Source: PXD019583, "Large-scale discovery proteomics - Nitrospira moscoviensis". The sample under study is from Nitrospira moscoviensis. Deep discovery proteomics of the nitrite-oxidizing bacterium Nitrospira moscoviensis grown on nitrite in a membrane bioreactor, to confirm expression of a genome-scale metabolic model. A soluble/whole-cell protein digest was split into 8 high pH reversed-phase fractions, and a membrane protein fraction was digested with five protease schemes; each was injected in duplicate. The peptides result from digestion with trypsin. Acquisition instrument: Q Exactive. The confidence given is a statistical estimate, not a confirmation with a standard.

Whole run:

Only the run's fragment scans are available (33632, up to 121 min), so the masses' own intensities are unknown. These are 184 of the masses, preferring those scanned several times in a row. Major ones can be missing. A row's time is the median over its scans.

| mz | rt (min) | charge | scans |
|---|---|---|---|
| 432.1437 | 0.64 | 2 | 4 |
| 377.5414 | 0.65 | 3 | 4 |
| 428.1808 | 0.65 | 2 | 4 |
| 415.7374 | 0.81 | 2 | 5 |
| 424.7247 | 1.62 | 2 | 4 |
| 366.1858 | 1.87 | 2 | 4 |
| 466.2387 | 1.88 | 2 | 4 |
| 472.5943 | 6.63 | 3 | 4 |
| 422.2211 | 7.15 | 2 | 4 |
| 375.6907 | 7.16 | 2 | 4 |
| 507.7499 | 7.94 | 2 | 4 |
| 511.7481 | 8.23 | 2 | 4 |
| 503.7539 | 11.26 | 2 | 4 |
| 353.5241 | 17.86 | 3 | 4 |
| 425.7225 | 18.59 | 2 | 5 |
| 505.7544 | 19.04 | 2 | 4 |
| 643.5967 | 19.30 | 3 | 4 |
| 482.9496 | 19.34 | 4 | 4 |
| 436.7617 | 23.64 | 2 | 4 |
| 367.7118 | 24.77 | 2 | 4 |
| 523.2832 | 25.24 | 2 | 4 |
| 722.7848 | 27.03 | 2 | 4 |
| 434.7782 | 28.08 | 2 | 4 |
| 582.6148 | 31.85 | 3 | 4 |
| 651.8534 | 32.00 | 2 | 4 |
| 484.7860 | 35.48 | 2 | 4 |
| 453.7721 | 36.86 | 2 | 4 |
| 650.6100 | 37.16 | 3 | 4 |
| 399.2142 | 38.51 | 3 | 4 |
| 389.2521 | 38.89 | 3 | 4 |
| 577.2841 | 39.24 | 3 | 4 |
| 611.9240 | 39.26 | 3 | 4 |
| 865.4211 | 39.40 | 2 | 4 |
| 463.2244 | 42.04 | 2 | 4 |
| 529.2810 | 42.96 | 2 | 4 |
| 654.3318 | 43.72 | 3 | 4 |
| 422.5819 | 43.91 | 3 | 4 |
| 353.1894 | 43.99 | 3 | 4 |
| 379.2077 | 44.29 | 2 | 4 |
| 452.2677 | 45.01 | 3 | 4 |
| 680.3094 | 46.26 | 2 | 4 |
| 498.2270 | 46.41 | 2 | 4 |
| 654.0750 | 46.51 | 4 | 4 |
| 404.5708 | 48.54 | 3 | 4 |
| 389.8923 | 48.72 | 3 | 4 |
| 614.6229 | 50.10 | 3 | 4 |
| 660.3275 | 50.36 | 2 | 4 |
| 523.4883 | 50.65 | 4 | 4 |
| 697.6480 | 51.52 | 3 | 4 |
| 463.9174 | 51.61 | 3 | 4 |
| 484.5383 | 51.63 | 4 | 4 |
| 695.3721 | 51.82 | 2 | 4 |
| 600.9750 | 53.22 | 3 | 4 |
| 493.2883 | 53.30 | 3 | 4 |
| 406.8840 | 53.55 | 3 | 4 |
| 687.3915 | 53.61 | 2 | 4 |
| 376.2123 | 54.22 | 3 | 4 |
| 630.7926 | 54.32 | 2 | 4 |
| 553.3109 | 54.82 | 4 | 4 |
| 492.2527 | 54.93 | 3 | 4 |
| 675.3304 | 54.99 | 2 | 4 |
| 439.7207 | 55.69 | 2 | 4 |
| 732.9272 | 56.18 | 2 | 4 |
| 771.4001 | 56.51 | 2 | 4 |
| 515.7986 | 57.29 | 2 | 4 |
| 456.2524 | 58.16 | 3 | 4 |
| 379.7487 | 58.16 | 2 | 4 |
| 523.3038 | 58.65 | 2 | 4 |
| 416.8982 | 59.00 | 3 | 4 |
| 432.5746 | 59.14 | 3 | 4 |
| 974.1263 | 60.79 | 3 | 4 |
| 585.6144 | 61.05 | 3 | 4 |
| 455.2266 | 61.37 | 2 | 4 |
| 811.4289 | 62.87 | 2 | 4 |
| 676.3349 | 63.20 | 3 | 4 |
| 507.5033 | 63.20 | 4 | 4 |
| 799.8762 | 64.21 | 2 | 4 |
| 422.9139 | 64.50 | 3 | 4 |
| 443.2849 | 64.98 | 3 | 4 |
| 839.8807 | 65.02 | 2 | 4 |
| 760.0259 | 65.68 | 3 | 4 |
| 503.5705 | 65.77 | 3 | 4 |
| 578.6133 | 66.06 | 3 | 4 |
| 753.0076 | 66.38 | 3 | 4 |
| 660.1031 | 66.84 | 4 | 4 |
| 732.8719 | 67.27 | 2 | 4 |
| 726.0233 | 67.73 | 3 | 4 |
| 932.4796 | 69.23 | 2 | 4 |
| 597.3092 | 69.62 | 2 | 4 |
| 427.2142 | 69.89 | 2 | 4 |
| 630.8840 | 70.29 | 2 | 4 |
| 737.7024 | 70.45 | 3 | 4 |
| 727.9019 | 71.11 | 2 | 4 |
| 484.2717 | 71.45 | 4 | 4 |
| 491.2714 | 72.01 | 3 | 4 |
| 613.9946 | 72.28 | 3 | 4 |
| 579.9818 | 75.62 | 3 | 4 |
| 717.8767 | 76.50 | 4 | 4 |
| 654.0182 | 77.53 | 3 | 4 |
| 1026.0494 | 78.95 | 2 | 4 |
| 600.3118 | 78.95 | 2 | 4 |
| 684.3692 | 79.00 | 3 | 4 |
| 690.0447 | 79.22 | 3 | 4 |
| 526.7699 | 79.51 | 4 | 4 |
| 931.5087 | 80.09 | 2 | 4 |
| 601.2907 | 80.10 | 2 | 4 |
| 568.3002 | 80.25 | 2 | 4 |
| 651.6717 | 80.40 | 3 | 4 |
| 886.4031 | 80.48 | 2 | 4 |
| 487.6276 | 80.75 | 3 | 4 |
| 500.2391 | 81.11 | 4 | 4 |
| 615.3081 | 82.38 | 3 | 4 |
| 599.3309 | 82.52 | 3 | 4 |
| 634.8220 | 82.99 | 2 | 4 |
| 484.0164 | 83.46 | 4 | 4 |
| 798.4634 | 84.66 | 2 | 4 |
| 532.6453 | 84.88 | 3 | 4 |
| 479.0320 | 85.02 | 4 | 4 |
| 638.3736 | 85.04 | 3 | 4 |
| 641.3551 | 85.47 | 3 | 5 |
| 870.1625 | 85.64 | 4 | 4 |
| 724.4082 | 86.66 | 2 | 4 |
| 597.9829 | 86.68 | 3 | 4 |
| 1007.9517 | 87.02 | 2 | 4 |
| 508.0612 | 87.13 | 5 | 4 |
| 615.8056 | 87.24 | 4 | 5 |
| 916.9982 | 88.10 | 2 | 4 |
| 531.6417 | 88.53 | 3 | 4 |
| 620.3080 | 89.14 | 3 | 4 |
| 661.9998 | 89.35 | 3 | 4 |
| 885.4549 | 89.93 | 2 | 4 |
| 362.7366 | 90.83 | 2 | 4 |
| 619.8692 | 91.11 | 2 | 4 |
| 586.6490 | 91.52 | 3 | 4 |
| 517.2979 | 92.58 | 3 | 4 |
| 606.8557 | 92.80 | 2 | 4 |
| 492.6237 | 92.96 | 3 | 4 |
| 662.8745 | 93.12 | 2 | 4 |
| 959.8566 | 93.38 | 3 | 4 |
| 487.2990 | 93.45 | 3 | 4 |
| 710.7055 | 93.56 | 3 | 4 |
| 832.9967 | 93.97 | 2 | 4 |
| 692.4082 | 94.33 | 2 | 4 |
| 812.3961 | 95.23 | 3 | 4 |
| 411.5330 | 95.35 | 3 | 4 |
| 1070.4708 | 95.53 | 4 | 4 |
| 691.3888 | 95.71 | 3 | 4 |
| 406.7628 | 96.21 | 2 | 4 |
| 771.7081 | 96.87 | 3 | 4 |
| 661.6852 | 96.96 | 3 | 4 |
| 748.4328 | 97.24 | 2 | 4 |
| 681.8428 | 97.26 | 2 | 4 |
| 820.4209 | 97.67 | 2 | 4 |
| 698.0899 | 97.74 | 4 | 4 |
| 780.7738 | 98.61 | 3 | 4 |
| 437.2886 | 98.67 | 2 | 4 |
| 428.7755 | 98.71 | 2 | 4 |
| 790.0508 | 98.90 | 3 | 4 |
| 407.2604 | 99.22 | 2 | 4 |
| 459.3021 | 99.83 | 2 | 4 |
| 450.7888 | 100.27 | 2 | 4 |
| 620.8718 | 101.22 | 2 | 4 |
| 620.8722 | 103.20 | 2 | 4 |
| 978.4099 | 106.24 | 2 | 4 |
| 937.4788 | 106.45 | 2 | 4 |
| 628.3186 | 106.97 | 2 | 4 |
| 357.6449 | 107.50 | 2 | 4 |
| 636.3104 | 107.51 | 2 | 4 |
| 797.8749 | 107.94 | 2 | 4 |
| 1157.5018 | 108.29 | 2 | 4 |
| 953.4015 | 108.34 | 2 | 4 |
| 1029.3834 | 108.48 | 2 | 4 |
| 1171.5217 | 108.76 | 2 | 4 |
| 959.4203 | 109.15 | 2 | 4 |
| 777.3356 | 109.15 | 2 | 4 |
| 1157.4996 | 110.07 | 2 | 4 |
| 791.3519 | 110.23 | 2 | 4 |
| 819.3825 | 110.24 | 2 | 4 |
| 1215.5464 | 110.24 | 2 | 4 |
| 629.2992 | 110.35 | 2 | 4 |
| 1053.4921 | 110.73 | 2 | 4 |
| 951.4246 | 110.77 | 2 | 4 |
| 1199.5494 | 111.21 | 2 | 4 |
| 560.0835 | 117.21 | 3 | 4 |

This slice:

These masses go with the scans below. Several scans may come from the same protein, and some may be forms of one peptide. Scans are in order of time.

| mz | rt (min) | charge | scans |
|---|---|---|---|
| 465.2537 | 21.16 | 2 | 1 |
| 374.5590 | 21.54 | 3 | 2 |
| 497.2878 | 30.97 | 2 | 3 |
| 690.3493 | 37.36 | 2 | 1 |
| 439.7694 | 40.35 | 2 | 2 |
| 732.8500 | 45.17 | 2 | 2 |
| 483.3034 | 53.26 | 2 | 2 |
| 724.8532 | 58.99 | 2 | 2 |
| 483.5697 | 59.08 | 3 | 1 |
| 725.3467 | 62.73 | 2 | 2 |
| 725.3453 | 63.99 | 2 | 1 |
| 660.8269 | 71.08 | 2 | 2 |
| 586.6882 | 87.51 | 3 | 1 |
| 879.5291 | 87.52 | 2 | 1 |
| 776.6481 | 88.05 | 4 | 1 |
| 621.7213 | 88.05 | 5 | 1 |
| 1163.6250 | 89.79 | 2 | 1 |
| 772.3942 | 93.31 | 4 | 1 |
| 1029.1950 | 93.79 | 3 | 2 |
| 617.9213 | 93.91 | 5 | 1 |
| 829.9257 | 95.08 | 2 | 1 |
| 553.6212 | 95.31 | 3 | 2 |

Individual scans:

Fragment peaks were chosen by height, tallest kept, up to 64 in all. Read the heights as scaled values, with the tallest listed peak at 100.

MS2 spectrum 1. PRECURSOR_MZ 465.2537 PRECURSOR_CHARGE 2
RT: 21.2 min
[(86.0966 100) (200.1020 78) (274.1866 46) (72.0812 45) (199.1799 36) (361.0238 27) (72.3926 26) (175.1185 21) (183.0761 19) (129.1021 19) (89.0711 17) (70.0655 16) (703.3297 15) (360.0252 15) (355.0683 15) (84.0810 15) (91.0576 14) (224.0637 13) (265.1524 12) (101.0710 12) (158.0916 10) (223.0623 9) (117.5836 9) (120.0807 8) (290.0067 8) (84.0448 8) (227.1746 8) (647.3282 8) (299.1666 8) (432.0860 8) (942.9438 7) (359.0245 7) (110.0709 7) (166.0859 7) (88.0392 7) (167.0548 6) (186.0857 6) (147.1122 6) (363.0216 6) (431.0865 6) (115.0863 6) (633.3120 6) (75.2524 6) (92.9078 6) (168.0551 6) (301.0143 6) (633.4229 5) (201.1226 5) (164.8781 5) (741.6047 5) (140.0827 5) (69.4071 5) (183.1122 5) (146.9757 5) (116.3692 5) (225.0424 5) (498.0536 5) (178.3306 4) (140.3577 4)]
Plausible peptides: unidentified

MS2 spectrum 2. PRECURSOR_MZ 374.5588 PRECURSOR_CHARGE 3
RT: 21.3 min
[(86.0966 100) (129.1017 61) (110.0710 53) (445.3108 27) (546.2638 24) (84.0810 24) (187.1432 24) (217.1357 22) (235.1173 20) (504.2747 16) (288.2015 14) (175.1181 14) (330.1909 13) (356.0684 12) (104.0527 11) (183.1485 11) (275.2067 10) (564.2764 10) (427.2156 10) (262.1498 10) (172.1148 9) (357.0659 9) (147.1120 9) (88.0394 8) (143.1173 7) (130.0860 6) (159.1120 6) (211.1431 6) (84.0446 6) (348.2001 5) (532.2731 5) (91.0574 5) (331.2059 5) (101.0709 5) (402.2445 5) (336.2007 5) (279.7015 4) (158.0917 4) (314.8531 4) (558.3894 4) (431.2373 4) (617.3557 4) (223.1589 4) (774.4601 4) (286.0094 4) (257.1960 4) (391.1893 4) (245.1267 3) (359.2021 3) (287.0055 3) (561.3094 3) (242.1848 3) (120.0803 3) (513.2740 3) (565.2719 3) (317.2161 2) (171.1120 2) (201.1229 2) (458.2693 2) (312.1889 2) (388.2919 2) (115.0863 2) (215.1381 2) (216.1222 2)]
Plausible peptides: {"HPLTDIGLKK": "99%"}
Interpreted peaks: 86.0966 [immonium L/I]; 129.1017 [y1-18]; 110.0710 [immonium H]; 445.3108 [y4]; 546.2638 [b5-18]; 84.0810 [immonium K-17]; 187.1432 [int(LT-28)]; 235.1173 [b2]; 330.1909 [b3-18]; 183.1485 [int(PL-28)]; 275.2067 [y2]; 564.2764 [b5]; 427.2156 [int(PLTD)]; 147.1120 [y1]; 88.0394 [immonium D]; 143.1173 [int(IG-28)]; 130.0860 [y1-17]; 211.1431 [int(PL)]; 348.2001 [b3]; 279.7015 [y5(2+)]; 558.3894 [y5]; 431.2373 [b4-18]; 223.1589 [y4(2+)]; 774.4601 [y7]; 257.1960 [y2-18]; 242.1848 [int(LK)]; 171.1120 [int(IG)]; 312.1889 [int(PLT)]; 388.2919 [y3]; 215.1381 [int(LT)]; 216.1222 [b4-18(2+)]

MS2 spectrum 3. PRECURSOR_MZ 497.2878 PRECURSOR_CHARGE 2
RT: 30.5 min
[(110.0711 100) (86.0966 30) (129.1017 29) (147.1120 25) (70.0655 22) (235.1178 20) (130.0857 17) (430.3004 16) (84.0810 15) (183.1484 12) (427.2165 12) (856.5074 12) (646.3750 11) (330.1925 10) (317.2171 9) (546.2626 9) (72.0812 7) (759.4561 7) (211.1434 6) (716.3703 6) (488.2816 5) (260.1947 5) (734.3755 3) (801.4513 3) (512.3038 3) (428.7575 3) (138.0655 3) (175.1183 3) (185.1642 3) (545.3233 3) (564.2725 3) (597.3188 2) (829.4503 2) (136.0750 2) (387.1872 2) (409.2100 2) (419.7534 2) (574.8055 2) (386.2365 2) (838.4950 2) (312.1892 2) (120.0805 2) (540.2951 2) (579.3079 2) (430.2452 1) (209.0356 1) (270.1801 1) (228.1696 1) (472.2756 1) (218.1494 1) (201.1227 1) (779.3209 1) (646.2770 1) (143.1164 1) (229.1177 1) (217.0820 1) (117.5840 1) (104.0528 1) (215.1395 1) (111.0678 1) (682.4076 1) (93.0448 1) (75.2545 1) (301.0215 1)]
Against scan 2, the neutral mass is about 128.09 Da lighter. The peaks in common include that scan's b2, b5 and y1. Shifted by that mass: scan 2's y3 to 260.1947 (y2 here), y4 to 317.2171 (y3 here), y5 to 430.3004 (y4 here), y7 to 646.3750 (y6 here).
Plausible peptides: {"HPLTDIGLK": "99%"}
Interpreted peaks: 110.0711 [immonium H]; 86.0966 [immonium L/I]; 129.1017 [y1-18]; 147.1120 [y1]; 70.0655 [immonium P]; 235.1178 [b2]; 130.0857 [y1-17]; 430.3004 [y4]; 84.0810 [immonium K-17]; 183.1484 [int(PL-28)]; 427.2165 [int(PLTD)]; 856.5074 [y8]; 646.3750 [y6]; 330.1925 [b3-18]; 317.2171 [y3]; 546.2626 [b5-18]; 759.4561 [y7]; 211.1434 [int(PL)]; 716.3703 [b7-18]; 488.2816 [p-18(2+)]; 260.1947 [y2]; 734.3755 [b7]; 428.7575 [y8(2+)]; 545.3233 [y5]; 564.2725 [b5]; 597.3188 [int(PLTDIG)]; 829.4503 [b8-18]; 387.1872 [int(TDIG)]; 419.7534 [y8-18(2+)]; 838.4950 [y8-18]; 312.1892 [int(PLT)]; 540.2951 [int(PLTDI)]; 201.1227 [int(DI-28)]; 229.1177 [int(DI)]; 217.0820 [int(TD)]; 215.1395 [int(LT)]

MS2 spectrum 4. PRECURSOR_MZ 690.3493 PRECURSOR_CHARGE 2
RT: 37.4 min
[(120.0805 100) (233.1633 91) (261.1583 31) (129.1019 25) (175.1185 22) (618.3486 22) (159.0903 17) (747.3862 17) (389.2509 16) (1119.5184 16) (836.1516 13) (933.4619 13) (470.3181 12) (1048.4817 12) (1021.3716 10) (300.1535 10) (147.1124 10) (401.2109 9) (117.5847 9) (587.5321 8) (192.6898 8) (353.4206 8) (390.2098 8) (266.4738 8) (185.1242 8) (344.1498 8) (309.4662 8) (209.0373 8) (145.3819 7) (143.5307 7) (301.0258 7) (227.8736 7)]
Plausible peptides: {"FLADWETQNKK": "99%"}
Interpreted peaks: 120.0805 [immonium F]; 233.1633 [a2]; 261.1583 [b2]; 129.1019 [y1-18]; 618.3486 [y5]; 159.0903 [immonium W]; 747.3862 [y6]; 389.2509 [y3]; 1119.5184 [y9]; 933.4619 [y7]; 1048.4817 [y8]; 300.1535 [int(LAD)]; 147.1124 [y1]

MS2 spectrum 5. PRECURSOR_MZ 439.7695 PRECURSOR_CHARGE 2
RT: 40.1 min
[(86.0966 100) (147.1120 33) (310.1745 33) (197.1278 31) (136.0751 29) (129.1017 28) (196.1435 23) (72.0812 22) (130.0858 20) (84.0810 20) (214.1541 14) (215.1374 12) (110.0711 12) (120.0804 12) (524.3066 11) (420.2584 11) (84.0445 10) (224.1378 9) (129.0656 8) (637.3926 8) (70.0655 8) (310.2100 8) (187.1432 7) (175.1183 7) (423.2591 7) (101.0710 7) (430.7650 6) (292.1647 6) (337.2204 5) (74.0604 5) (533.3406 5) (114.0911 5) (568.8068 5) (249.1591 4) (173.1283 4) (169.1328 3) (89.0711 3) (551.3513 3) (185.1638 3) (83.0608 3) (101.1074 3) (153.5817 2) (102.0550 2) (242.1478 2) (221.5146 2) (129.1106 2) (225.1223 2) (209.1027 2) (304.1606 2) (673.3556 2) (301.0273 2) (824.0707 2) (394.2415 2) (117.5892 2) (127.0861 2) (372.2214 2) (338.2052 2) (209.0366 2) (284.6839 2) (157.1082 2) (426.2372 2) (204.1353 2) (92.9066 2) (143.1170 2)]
Plausible peptides: {"QILTIYK": "99%"}
Interpreted peaks: 86.0966 [immonium L/I]; 147.1120 [y1]; 310.1745 [y2]; 197.1278 [int(LT-18)]; 136.0751 [immonium Y]; 129.1017 [y1-18]; 130.0858 [y1-17]; 84.0810 [immonium K-17]; 214.1541 [a2]; 215.1374 [int(LT)]; 524.3066 [y4]; 84.0445 [immonium Q-17]; 224.1378 [b2-18]; 637.3926 [y5]; 187.1432 [int(LT-28)]; 423.2591 [y3]; 101.0710 [a1]; 430.7650 [p-18(2+)]; 292.1647 [y2-18]; 337.2204 [b3-18]; 74.0604 [immonium T]; 551.3513 [b5-18]; 101.1074 [immonium K]; 242.1478 [b2]; 225.1223 [b2-17]; 338.2052 [b3-17]

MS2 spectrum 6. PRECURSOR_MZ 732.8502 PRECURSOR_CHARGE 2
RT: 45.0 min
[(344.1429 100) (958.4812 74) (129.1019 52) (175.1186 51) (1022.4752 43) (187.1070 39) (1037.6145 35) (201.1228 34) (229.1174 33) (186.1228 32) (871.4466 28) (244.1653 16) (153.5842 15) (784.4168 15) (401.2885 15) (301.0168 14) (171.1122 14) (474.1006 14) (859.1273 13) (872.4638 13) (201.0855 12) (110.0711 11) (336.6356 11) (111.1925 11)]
Plausible peptides: {"LDDVSSNGM[Oxidation]ELIR": "90%"}
Interpreted peaks: 344.1429 [b3]; 175.1186 [y1]; 1022.4752 [y9]; 201.1228 [a2]; 229.1174 [b2]; 401.2885 [y3]

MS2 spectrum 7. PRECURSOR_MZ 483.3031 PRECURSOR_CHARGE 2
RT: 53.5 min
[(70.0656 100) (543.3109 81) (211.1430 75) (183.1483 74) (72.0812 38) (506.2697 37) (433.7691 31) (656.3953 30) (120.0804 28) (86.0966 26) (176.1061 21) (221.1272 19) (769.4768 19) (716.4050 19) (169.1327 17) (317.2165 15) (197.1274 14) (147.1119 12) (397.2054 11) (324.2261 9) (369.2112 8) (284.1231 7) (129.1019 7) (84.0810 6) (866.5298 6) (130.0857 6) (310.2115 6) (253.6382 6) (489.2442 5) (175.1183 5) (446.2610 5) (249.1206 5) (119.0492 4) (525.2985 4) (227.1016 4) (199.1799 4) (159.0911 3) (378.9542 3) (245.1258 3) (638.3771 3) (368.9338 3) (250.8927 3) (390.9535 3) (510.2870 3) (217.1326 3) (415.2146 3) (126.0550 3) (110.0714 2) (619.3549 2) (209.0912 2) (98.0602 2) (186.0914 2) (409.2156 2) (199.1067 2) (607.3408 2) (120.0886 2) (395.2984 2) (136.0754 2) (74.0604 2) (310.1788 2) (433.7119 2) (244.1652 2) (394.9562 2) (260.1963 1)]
Plausible peptides: {"VPLIPEGLK": "99%"}
Interpreted peaks: 70.0656 [immonium P]; 543.3109 [y5]; 211.1430 [int(PL)]; 183.1483 [int(PL-28)]; 72.0812 [immonium V]; 433.7691 [y8(2+)]; 656.3953 [y6]; 86.0966 [immonium L/I]; 769.4768 [y7]; 169.1327 [a2]; 317.2165 [y3]; 197.1274 [b2]; 147.1119 [y1]; 397.2054 [int(IPEG)]; 324.2261 [int(PLI)]; 284.1231 [int(PEG)]; 129.1019 [y1-18]; 84.0810 [immonium K-17]; 866.5298 [y8]; 130.0857 [y1-17]; 310.2115 [b3]; 446.2610 [y4]; 525.2985 [y5-18]; 227.1016 [int(PE)]; 209.0912 [int(PE-18)]; 199.1067 [int(PE-28)]; 607.3408 [int(PLIPEG)]; 260.1963 [y2]

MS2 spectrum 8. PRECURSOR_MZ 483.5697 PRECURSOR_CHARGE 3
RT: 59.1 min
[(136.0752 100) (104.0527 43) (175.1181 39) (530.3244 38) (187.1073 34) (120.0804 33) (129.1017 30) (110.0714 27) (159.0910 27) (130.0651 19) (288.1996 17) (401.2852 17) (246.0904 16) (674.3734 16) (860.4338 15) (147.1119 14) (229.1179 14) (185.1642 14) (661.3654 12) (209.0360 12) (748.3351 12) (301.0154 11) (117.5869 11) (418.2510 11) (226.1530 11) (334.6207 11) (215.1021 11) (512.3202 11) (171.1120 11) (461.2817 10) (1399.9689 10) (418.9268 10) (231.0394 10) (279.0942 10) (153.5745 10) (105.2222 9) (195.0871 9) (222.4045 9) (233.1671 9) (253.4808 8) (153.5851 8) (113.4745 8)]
Against scan 6, this peptide measures about 16.00 Da lighter. The peaks in common include scan 6's b2, y1 and y3.
Plausible peptides: {"LDDVSSNGMELIR": "99%"}
Interpreted peaks: 104.0527 [immonium M]; 175.1181 [y1]; 530.3244 [y4]; 288.1996 [y2]; 401.2852 [y3]; 229.1179 [b2]; 661.3654 [y5]; 512.3202 [y4-18]

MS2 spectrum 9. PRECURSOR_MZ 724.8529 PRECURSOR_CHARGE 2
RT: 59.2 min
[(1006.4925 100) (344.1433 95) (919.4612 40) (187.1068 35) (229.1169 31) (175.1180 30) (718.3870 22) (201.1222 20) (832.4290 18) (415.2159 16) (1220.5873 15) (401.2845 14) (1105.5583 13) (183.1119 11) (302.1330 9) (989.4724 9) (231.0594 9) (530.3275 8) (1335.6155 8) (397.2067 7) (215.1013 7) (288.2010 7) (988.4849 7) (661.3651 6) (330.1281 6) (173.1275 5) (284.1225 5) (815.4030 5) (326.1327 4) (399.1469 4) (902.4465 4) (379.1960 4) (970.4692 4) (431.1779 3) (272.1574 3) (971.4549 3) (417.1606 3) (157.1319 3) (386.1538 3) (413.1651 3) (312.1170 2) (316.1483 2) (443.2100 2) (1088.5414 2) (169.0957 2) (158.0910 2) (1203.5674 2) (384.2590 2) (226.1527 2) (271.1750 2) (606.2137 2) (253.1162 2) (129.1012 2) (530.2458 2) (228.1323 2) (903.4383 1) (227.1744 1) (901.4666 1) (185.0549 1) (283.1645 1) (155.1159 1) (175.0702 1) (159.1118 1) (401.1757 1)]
Same neutral mass as scan 8, in a different charge state and at about the same time. The peaks in common include that scan's b2, y1, y2, y3, y4 and y5.
Plausible peptides: {"LDDVSSNGMELIR": "99%"}
Interpreted peaks: 1006.4925 [y9]; 344.1433 [b3]; 919.4612 [y8]; 187.1068 [int(VS)]; 229.1169 [b2]; 175.1180 [y1]; 718.3870 [y6]; 201.1222 [a2]; 832.4290 [y7]; 415.2159 [a4]; 1220.5873 [y11]; 401.2845 [y3]; 1105.5583 [y10]; 302.1330 [int(DVS)]; 989.4724 [y9-17]; 231.0594 [int(DD)]; 530.3275 [y4]; 1335.6155 [y12]; 215.1013 [int(DV)]; 288.2010 [y2]; 988.4849 [y9-18]; 661.3651 [y5]; 330.1281 [int(DDV)]; 284.1225 [int(DVS-18)]; 815.4030 [y7-17]; 326.1327 [b3-18]; 417.1606 [int(DDVS)]; 316.1483 [a3]; 443.2100 [b4]; 1088.5414 [y10-17]; 169.0957 [int(VS-18)]; 158.0910 [y1-17]; 1203.5674 [y11-17]; 384.2590 [y3-17]; 271.1750 [y2-17]; 530.2458 [b5]; 227.1744 [int(LI)]; 175.0702 [int(SS)]; 159.1118 [int(VS-28)]

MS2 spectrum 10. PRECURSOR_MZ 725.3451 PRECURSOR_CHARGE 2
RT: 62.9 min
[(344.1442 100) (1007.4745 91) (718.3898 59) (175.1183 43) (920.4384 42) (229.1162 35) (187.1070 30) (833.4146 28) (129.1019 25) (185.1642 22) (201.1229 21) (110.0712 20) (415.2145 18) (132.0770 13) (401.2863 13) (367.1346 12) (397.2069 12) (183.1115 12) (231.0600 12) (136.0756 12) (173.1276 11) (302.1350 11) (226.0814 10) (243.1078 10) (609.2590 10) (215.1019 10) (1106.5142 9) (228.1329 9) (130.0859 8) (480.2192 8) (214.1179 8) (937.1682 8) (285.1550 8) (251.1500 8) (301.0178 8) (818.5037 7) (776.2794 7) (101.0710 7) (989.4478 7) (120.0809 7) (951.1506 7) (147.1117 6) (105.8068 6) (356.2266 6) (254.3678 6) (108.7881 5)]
Compared with scan 9, this peptide measures about 0.98 Da heavier. The peaks in common include scan 9's b2, b3, y1, y3 and y6. Shifted by that mass: that scan's y7 to 833.4146, y8 to 920.4384, y9 to 1007.4745.
Plausible peptides: {"LDDVSSN[Deamidated]GMELIR": "99%"}
Interpreted peaks: 344.1442 [b3]; 1007.4745 [y9]; 718.3898 [y6]; 175.1183 [y1]; 920.4384 [y8]; 229.1162 [b2]; 187.1070 [int(VS)]; 833.4146 [y7]; 201.1229 [a2]; 401.2863 [y3]; 231.0600 [int(DD)]; 302.1350 [int(DVS)]; 215.1019 [int(DV)]

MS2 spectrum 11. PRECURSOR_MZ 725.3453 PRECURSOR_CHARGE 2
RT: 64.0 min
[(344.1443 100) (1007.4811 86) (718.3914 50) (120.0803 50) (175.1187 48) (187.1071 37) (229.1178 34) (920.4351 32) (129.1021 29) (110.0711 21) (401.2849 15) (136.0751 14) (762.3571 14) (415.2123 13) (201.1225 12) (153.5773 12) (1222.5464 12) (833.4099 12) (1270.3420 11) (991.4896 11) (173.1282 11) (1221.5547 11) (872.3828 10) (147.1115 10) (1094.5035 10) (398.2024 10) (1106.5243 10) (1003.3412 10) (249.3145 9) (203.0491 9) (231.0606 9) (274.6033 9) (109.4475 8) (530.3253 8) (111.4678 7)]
Same precursor as scan 10. Recurring here: scan 10's b2, b3, y1, y3, y6, y7, y8 and y9.
Plausible peptides: {"LDDVSSN[Deamidated]GMELIR": "99%"}
Interpreted peaks: 344.1443 [b3]; 1007.4811 [y9]; 718.3914 [y6]; 175.1187 [y1]; 187.1071 [int(VS)]; 229.1178 [b2]; 920.4351 [y8]; 401.2849 [y3]; 201.1225 [a2]; 833.4099 [y7]; 1221.5547 [y11]; 231.0606 [int(DD)]; 530.3253 [y4]

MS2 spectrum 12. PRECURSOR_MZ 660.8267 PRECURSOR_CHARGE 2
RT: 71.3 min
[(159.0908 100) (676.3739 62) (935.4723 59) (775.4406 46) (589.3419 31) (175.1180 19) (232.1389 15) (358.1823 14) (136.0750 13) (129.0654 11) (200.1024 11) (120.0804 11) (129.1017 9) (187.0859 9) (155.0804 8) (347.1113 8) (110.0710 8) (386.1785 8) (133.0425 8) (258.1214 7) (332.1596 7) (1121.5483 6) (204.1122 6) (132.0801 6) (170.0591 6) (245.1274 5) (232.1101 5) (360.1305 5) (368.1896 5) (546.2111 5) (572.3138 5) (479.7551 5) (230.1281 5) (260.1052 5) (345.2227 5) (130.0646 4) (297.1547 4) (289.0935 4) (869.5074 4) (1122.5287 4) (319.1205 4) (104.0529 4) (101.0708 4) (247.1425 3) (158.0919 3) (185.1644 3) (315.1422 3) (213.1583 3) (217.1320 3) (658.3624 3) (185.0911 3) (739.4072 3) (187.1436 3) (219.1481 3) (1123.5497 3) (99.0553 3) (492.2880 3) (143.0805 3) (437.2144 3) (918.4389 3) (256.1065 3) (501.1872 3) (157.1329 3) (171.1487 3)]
Plausible peptides: {"AGAWC[Carbamidomethyl]VSPFIGR": "99%"}
Interpreted peaks: 159.0908 [immonium W]; 676.3739 [y6]; 935.4723 [y8]; 775.4406 [y7]; 589.3419 [y5]; 175.1180 [y1]; 232.1389 [y2]; 358.1823 [a4]; 129.0654 [b2]; 200.1024 [b3]; 120.0804 [immonium F]; 386.1785 [b4]; 133.0425 [immonium C(cam)]; 258.1214 [int(AW)]; 332.1596 [int(SPF)]; 1121.5483 [y9]; 245.1274 [int(PF)]; 232.1101 [int(C[Carbamidomethyl]V-28)]; 546.2111 [b5]; 572.3138 [y5-17]; 230.1281 [int(AW-28)]; 260.1052 [int(C[Carbamidomethyl]V)]; 345.2227 [y3]; 101.0708 [a2]; 158.0919 [y1-17]; 315.1422 [int(GAW)]; 217.1320 [int(PF-28)]; 658.3624 [y6-18]; 185.0911 [int(SP)]; 492.2880 [y4]; 918.4389 [y8-17]

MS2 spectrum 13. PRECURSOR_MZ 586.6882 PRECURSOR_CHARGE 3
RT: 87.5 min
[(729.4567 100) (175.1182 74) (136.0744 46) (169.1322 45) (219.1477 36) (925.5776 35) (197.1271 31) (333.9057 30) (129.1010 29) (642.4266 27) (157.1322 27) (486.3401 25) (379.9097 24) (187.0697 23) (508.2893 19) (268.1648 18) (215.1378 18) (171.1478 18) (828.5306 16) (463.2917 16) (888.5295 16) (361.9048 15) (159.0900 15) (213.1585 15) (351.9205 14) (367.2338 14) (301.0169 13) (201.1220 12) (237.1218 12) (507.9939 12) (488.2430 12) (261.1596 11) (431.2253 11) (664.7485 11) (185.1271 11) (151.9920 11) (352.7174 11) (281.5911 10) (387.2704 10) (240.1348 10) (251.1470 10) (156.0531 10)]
Plausible peptides: {"LAYTVLTAPVSGVVLVR": "99%"}
Interpreted peaks: 729.4567 [y7]; 175.1182 [y1]; 136.0744 [immonium Y]; 169.1322 [int(PV-28)]; 925.5776 [y9]; 197.1271 [int(PV)]; 642.4266 [y6]; 157.1322 [a2]; 486.3401 [y4]; 268.1648 [int(APV)]; 215.1378 [int(LT)]; 828.5306 [y8]; 463.2917 [y9(2+)]; 213.1585 [int(VL)]; 201.1220 [int(TV)]; 431.2253 [b4-18]; 185.1271 [b2]; 387.2704 [y3]

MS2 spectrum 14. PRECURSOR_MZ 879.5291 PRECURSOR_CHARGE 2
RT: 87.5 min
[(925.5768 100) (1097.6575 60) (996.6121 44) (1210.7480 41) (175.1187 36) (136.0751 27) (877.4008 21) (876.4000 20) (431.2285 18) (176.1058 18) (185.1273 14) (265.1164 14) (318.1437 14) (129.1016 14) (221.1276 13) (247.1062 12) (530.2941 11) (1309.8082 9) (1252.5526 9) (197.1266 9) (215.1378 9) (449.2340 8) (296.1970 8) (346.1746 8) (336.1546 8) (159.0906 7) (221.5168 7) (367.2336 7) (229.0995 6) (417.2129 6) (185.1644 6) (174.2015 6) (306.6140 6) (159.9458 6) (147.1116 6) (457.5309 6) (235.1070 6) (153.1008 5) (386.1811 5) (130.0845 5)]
The same neutral mass as scan 13, in a different charge state and at about the same time. The peaks in common include that scan's b2, y1 and y9.
Plausible peptides: {"LAYTVLTAPVSGVVLVR": "90%"}
Interpreted peaks: 925.5768 [y9]; 1097.6575 [y11]; 996.6121 [y10]; 1210.7480 [y12]; 175.1187 [y1]; 136.0751 [immonium Y]; 431.2285 [b4-18]; 185.1273 [b2]; 265.1164 [int(YT)]; 318.1437 [int(AYT-18)]; 247.1062 [int(YT-18)]; 530.2941 [b5-18]; 1309.8082 [y13]; 197.1266 [int(PV)]; 215.1378 [int(LT)]; 449.2340 [b4]; 336.1546 [int(AYT)]; 235.1070 [int(AY)]

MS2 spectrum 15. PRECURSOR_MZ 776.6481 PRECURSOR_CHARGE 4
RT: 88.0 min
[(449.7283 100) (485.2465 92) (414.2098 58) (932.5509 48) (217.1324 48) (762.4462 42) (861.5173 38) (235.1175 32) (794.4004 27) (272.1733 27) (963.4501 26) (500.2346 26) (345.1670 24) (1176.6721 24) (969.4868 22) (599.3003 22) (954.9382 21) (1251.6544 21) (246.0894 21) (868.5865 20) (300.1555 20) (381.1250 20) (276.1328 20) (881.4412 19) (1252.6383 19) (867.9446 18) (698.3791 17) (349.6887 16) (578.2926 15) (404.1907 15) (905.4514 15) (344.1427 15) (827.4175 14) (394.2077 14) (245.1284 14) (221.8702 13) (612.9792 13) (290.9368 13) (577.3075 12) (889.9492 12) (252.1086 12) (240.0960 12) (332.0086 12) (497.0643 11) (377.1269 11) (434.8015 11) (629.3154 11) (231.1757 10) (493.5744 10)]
Plausible peptides: {"HPQHVVEAALAGGHIC[Carbamidomethyl]TM[Oxidation]PFAVFQQLVK selected as M+2": "90%"}
Interpreted peaks: 449.7283 [b8(2+)]; 485.2465 [b9(2+)]; 414.2098 [b7(2+)]; 932.5509 [y8]; 217.1324 [int(PF-28)]; 762.4462 [y6]; 861.5173 [y7]; 235.1175 [b2]; 963.4501 [b18(2+)]; 500.2346 [b4]; 345.1670 [b3-18]; 1176.6721 [y10]; 969.4868 [b9]; 599.3003 [b5]; 954.9382 [b18-17(2+)]; 300.1555 [b5(2+)]; 276.1328 [int(FQ)]; 698.3791 [b6]; 349.6887 [b6(2+)]; 404.1907 [int(FQQ)]; 827.4175 [b7]; 245.1284 [int(PF)]; 577.3075 [b11(2+)]; 252.1086 [int(GGH)]

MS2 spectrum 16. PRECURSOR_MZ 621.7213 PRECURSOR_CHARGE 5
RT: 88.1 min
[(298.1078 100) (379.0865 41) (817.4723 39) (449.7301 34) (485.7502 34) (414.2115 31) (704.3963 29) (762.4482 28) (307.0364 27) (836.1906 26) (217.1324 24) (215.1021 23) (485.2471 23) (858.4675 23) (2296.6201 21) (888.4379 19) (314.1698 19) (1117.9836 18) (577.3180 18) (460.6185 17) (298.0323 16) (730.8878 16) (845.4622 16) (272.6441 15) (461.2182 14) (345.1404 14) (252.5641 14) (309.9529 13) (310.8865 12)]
Plausible peptides: {"HPQHVVEAALAGGHIC[Carbamidomethyl]TM[Oxidation]PFAVFQQLVK selected as M+3": "60%"}
Interpreted peaks: 449.7301 [b8(2+)]; 485.7502 [b9(2+) 13C]; 414.2115 [b7(2+)]; 762.4482 [y6]; 485.2471 [b9(2+)]; 577.3180 [b11(2+)]

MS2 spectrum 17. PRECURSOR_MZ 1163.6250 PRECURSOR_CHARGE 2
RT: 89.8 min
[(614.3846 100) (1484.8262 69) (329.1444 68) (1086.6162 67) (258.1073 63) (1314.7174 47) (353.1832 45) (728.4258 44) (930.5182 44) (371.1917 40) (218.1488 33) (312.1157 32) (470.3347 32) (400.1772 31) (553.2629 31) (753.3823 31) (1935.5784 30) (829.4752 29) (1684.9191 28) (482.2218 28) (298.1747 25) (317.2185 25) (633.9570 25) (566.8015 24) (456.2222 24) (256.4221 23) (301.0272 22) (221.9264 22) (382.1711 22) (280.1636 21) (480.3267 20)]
Plausible peptides: {"EIQEAASLGLLDGVTTNPSLVAK": "99%"}
Interpreted peaks: 614.3846 [y6]; 1484.8262 [y15]; 329.1444 [int(QEA)]; 1086.6162 [y11]; 258.1073 [int(QE)]; 1314.7174 [y13]; 353.1832 [b3-18]; 728.4258 [y7]; 930.5182 [y9]; 371.1917 [b3]; 218.1488 [y2]; 553.2629 [b5-18]; 829.4752 [y8]; 1684.9191 [y17]; 482.2218 [b4-18]; 298.1747 [int(PSL)]; 317.2185 [y3]; 280.1636 [int(PSL-18)]

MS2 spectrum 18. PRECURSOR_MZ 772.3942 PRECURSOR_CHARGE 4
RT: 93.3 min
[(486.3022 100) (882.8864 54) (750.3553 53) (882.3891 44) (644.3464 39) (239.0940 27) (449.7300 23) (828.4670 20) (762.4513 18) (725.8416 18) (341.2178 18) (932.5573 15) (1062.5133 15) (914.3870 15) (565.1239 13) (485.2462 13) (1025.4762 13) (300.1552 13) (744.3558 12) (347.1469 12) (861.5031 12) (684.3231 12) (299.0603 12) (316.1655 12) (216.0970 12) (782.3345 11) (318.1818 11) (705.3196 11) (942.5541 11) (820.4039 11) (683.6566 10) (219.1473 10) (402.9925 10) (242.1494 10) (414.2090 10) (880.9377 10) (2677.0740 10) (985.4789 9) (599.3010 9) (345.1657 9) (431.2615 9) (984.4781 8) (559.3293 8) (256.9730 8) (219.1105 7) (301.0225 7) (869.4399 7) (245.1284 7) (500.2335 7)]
Plausible peptides: {"HPQHVVEAALAGGHIC[Carbamidomethyl]TMPFAVFQQLVK selected as M+1": "90%"}
Interpreted peaks: 449.7300 [b8(2+)]; 762.4513 [y6]; 932.5573 [y8]; 485.2462 [b9(2+)]; 300.1552 [b5(2+)]; 414.2090 [b7(2+)]; 880.9377 [b17-18(2+)]; 599.3010 [b5]; 345.1657 [b3-18]; 431.2615 [y7(2+)]; 500.2335 [b4]

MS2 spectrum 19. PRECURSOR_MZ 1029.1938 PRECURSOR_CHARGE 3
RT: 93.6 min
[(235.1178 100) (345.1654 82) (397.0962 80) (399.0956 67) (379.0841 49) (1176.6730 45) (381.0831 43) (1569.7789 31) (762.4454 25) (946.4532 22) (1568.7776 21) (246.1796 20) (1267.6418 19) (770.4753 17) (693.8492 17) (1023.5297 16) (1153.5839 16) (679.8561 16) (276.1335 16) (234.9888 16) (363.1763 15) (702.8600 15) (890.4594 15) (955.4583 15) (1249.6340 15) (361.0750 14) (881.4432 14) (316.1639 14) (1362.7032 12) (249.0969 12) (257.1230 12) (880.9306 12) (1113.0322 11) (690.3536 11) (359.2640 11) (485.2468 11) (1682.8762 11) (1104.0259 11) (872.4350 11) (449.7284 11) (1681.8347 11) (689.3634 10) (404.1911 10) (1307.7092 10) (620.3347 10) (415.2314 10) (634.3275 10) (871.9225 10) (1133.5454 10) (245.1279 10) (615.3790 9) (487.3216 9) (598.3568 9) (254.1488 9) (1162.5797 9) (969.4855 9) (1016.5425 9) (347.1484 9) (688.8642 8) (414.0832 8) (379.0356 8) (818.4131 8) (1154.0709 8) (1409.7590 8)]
Plausible peptides: {"HPQHVVEAALAGGHIC[Carbamidomethyl]TMPFAVFQQLVK": "98%"}
Interpreted peaks: 235.1178 [b2]; 345.1654 [b3-18]; 1176.6730 [y10]; 1569.7789 [y13 13C]; 762.4454 [y6]; 946.4532 [b18-18(2+)]; 1568.7776 [y13]; 246.1796 [y2]; 1267.6418 [b13]; 693.8492 [b14-18(2+)]; 276.1335 [int(FQ)]; 363.1763 [b3]; 702.8600 [b14(2+)]; 955.4583 [b18(2+)]; 1249.6340 [b13-18]; 316.1639 [int(PFA)]; 257.1230 [int(QQ)]; 880.9306 [b17-18(2+)]; 1113.0322 [b21(2+)]; 690.3536 [int(PQHVVE)]; 359.2640 [y3]; 485.2468 [b9(2+)]; 1104.0259 [b21-18(2+)]; 449.7284 [b8(2+)]; 404.1911 [int(FQQ)]; 1307.7092 [y11]; 415.2314 [int(PFAV)]; 634.3275 [b13(2+)]; 245.1279 [int(PF)]; 615.3790 [y5]; 487.3216 [y4]; 598.3568 [y5-17]; 1162.5797 [b22(2+)]; 969.4855 [b9]

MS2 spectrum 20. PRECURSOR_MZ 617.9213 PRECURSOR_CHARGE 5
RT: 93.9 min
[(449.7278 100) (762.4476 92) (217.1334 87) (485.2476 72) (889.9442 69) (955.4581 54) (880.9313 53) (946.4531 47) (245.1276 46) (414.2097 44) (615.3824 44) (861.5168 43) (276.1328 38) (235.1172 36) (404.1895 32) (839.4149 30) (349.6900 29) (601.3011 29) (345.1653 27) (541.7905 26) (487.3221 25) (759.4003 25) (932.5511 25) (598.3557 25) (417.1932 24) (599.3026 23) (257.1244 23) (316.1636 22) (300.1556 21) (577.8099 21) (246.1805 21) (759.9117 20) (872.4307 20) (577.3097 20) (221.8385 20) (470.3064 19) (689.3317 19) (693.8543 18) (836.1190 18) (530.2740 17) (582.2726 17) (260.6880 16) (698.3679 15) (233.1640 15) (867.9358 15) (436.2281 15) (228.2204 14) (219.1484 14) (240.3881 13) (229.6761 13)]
Same neutral mass as scan 19, in a different charge state and at about the same time. Shared peaks include scan 19's b2, b8(2+), b9(2+), b18(2+), y2, y4, y5 and y6.
Plausible peptides: {"HPQHVVEAALAGGHIC[Carbamidomethyl]TMPFAVFQQLVK": "99%"}
Interpreted peaks: 449.7278 [b8(2+)]; 762.4476 [y6]; 217.1334 [int(PF-28)]; 485.2476 [b9(2+)]; 889.9442 [b17(2+)]; 955.4581 [b18(2+)]; 880.9313 [b17-18(2+)]; 946.4531 [b18-18(2+)]; 245.1276 [int(PF)]; 414.2097 [b7(2+)]; 615.3824 [y5]; 861.5168 [y7]; 276.1328 [int(FQ)]; 235.1172 [b2]; 404.1895 [int(FQQ)]; 839.4149 [b16(2+)]; 349.6900 [b6(2+)]; 345.1653 [b3-18]; 541.7905 [b10(2+)]; 487.3221 [y4]; 759.4003 [b15(2+)]; 932.5511 [y8]; 598.3557 [y5-17]; 599.3026 [b5]; 257.1244 [int(QQ)]; 316.1636 [int(PFA)]; 300.1556 [b5(2+)]; 577.8099 [b11(2+) 13C]; 246.1805 [y2]; 577.3097 [b11(2+)]; 693.8543 [b14-18(2+)]; 582.2726 [b5-17]; 698.3679 [b6]

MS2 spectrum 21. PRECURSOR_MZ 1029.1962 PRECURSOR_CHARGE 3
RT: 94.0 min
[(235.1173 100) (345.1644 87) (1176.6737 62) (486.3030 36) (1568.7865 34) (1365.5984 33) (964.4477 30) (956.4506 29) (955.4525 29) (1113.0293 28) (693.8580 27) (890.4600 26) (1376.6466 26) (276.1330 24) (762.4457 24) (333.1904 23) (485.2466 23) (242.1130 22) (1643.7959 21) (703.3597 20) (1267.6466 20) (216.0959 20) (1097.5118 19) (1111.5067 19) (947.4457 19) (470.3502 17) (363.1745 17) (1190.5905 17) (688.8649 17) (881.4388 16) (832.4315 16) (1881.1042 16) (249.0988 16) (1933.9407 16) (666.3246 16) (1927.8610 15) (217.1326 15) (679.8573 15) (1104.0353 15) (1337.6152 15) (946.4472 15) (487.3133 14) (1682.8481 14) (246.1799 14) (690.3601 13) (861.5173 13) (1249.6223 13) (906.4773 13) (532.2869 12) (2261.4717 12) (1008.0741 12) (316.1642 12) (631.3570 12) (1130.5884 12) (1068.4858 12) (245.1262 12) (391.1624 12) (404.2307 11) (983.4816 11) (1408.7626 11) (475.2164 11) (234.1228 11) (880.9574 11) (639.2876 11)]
Same neutral mass as scan 20, in a different charge state and at about the same time. The peaks in common include that scan's b2, b9(2+), b18(2+), y2, y6 and y7.
Plausible peptides: {"HPQHVVEAALAGGHIC[Carbamidomethyl]TMPFAVFQQLVK": "90%"}
Interpreted peaks: 235.1173 [b2]; 345.1644 [b3-18]; 1176.6737 [y10]; 1568.7865 [y13]; 955.4525 [b18(2+)]; 1113.0293 [b21(2+)]; 693.8580 [b14-18(2+)]; 276.1330 [int(FQ)]; 762.4457 [y6]; 485.2466 [b9(2+)]; 1267.6466 [b13]; 363.1745 [b3]; 832.4315 [y14-18(2+)]; 217.1326 [int(PF-28)]; 1104.0353 [b21-18(2+)]; 946.4472 [b18-18(2+)]; 246.1799 [y2]; 690.3601 [int(PFAVFQ)]; 861.5173 [y7]; 1249.6223 [b13-18]; 316.1642 [int(PFA)]; 245.1262 [int(PF)]; 1408.7626 [y12]

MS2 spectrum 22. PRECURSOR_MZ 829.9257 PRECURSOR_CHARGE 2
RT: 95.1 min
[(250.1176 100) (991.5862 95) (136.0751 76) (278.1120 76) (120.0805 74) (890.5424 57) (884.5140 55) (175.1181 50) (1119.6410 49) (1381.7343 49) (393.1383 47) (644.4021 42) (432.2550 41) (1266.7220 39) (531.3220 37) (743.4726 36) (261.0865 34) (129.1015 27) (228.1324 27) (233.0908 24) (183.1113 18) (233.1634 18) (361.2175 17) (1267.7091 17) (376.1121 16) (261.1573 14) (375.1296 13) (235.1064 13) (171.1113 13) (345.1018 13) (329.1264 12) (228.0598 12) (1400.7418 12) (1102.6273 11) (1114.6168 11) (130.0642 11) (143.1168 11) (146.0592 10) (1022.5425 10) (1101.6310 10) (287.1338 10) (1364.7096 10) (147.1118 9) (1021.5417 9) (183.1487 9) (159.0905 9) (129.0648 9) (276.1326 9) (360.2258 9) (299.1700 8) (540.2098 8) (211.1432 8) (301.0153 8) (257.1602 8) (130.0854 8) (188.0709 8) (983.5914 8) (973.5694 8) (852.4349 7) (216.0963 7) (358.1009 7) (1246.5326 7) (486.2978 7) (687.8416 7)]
Plausible peptides: {"NYDFQTFVLVASVR": "99%"}
Interpreted peaks: 250.1176 [a2]; 991.5862 [y9]; 136.0751 [immonium Y]; 278.1120 [b2]; 120.0805 [immonium F]; 890.5424 [y8]; 175.1181 [y1]; 1119.6410 [y10]; 1381.7343 [y12]; 393.1383 [b3]; 644.4021 [y6]; 432.2550 [y4]; 1266.7220 [y11]; 531.3220 [y5]; 743.4726 [y7]; 261.0865 [b2-17]; 361.2175 [y3]; 376.1121 [b3-17]; 375.1296 [b3-18]; 171.1113 [int(VA)]; 1102.6273 [y10-17]; 143.1168 [int(VA-28)]; 1101.6310 [y10-18]; 1364.7096 [y12-17]; 276.1326 [int(FQ)]; 360.2258 [int(FVL)]; 540.2098 [b4]; 257.1602 [y2-17]; 973.5694 [y9-18]

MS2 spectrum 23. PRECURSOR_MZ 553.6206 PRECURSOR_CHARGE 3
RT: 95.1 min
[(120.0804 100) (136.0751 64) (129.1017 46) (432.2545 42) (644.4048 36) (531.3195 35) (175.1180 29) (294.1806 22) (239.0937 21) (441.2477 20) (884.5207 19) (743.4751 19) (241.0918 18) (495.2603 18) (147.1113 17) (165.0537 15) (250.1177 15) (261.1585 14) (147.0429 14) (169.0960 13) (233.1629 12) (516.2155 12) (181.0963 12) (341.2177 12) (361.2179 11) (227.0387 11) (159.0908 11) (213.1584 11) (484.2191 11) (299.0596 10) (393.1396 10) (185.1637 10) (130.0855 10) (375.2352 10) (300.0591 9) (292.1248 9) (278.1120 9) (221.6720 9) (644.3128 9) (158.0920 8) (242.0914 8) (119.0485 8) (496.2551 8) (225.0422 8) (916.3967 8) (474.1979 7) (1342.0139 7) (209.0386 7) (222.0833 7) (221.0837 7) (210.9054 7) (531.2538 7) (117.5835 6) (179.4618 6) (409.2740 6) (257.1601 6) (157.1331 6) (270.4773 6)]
Same neutral mass as scan 22, in a different charge state and at about the same time. Recurring here: scan 22's b2, b3, y1, y3, y4, y5, y6 and y7.
Plausible peptides: {"NYDFQTFVLVASVR": "99%"}
Interpreted peaks: 120.0804 [immonium F]; 136.0751 [immonium Y]; 432.2545 [y4]; 644.4048 [y6]; 531.3195 [y5]; 175.1180 [y1]; 743.4751 [y7]; 250.1177 [a2]; 361.2179 [y3]; 213.1584 [int(VL)]; 393.1396 [b3]; 185.1637 [int(VL-28)]; 278.1120 [b2]; 158.0920 [y1-17]; 257.1601 [y2-17]

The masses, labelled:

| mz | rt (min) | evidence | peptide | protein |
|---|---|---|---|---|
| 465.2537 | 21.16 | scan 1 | no label | - |
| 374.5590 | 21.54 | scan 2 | HPLTDIGLKK | tal |
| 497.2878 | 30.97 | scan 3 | HPLTDIGLK | tal |
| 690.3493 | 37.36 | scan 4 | FLADWETQNKK | tal |
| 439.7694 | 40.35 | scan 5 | QILTIYK | tal |
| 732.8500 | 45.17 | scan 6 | LDDVSSNGM[Oxidation]ELIR | tal |
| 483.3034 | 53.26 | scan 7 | VPLIPEGLK | tal |
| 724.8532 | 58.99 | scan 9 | LDDVSSNGMELIR | tal |
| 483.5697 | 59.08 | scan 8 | LDDVSSNGMELIR | tal |
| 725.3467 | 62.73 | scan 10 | LDDVSSN[Deamidated]GMELIR | tal |
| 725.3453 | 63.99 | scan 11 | LDDVSSN[Deamidated]GMELIR | tal |
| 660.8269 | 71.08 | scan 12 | AGAWC[Carbamidomethyl]VSPFIGR | tal |
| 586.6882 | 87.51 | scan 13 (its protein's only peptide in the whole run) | LAYTVLTAPVSGVVLVR | Uncharacterized protein (A0A0K2GH24) (rests on one peptide) |
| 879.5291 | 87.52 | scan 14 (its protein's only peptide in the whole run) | LAYTVLTAPVSGVVLVR | Uncharacterized protein (A0A0K2GH24) (rests on one peptide) |
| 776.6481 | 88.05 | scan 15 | HPQHVVEAALAGGHIC[Carbamidomethyl]TM[Oxidation]PFAVFQQLVK selected as M+2 | tal |
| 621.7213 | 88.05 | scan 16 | HPQHVVEAALAGGHIC[Carbamidomethyl]TM[Oxidation]PFAVFQQLVK selected as M+3 (uncertain) | tal, if the peptide is right |
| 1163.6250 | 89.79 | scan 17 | EIQEAASLGLLDGVTTNPSLVAK | tal |
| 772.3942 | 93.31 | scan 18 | HPQHVVEAALAGGHIC[Carbamidomethyl]TMPFAVFQQLVK selected as M+1 | tal |
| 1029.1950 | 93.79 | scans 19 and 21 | HPQHVVEAALAGGHIC[Carbamidomethyl]TMPFAVFQQLVK | tal |
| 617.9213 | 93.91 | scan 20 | HPQHVVEAALAGGHIC[Carbamidomethyl]TMPFAVFQQLVK | tal |
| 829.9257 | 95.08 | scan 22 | NYDFQTFVLVASVR | tal |
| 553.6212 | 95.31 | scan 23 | NYDFQTFVLVASVR | tal |

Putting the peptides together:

- Scans 2, 3, 4, 5, 6, 7, 8, 9, 10, 11, 12, 15, 17, 18, 19, 20, 21, 22 and 23: 10 peptides of Probable transaldolase (tal, A0A0K2G788). These scans cover residues 12-34, 84-92 and 121-215 of its 215 residues. Scan 16 may belong here too.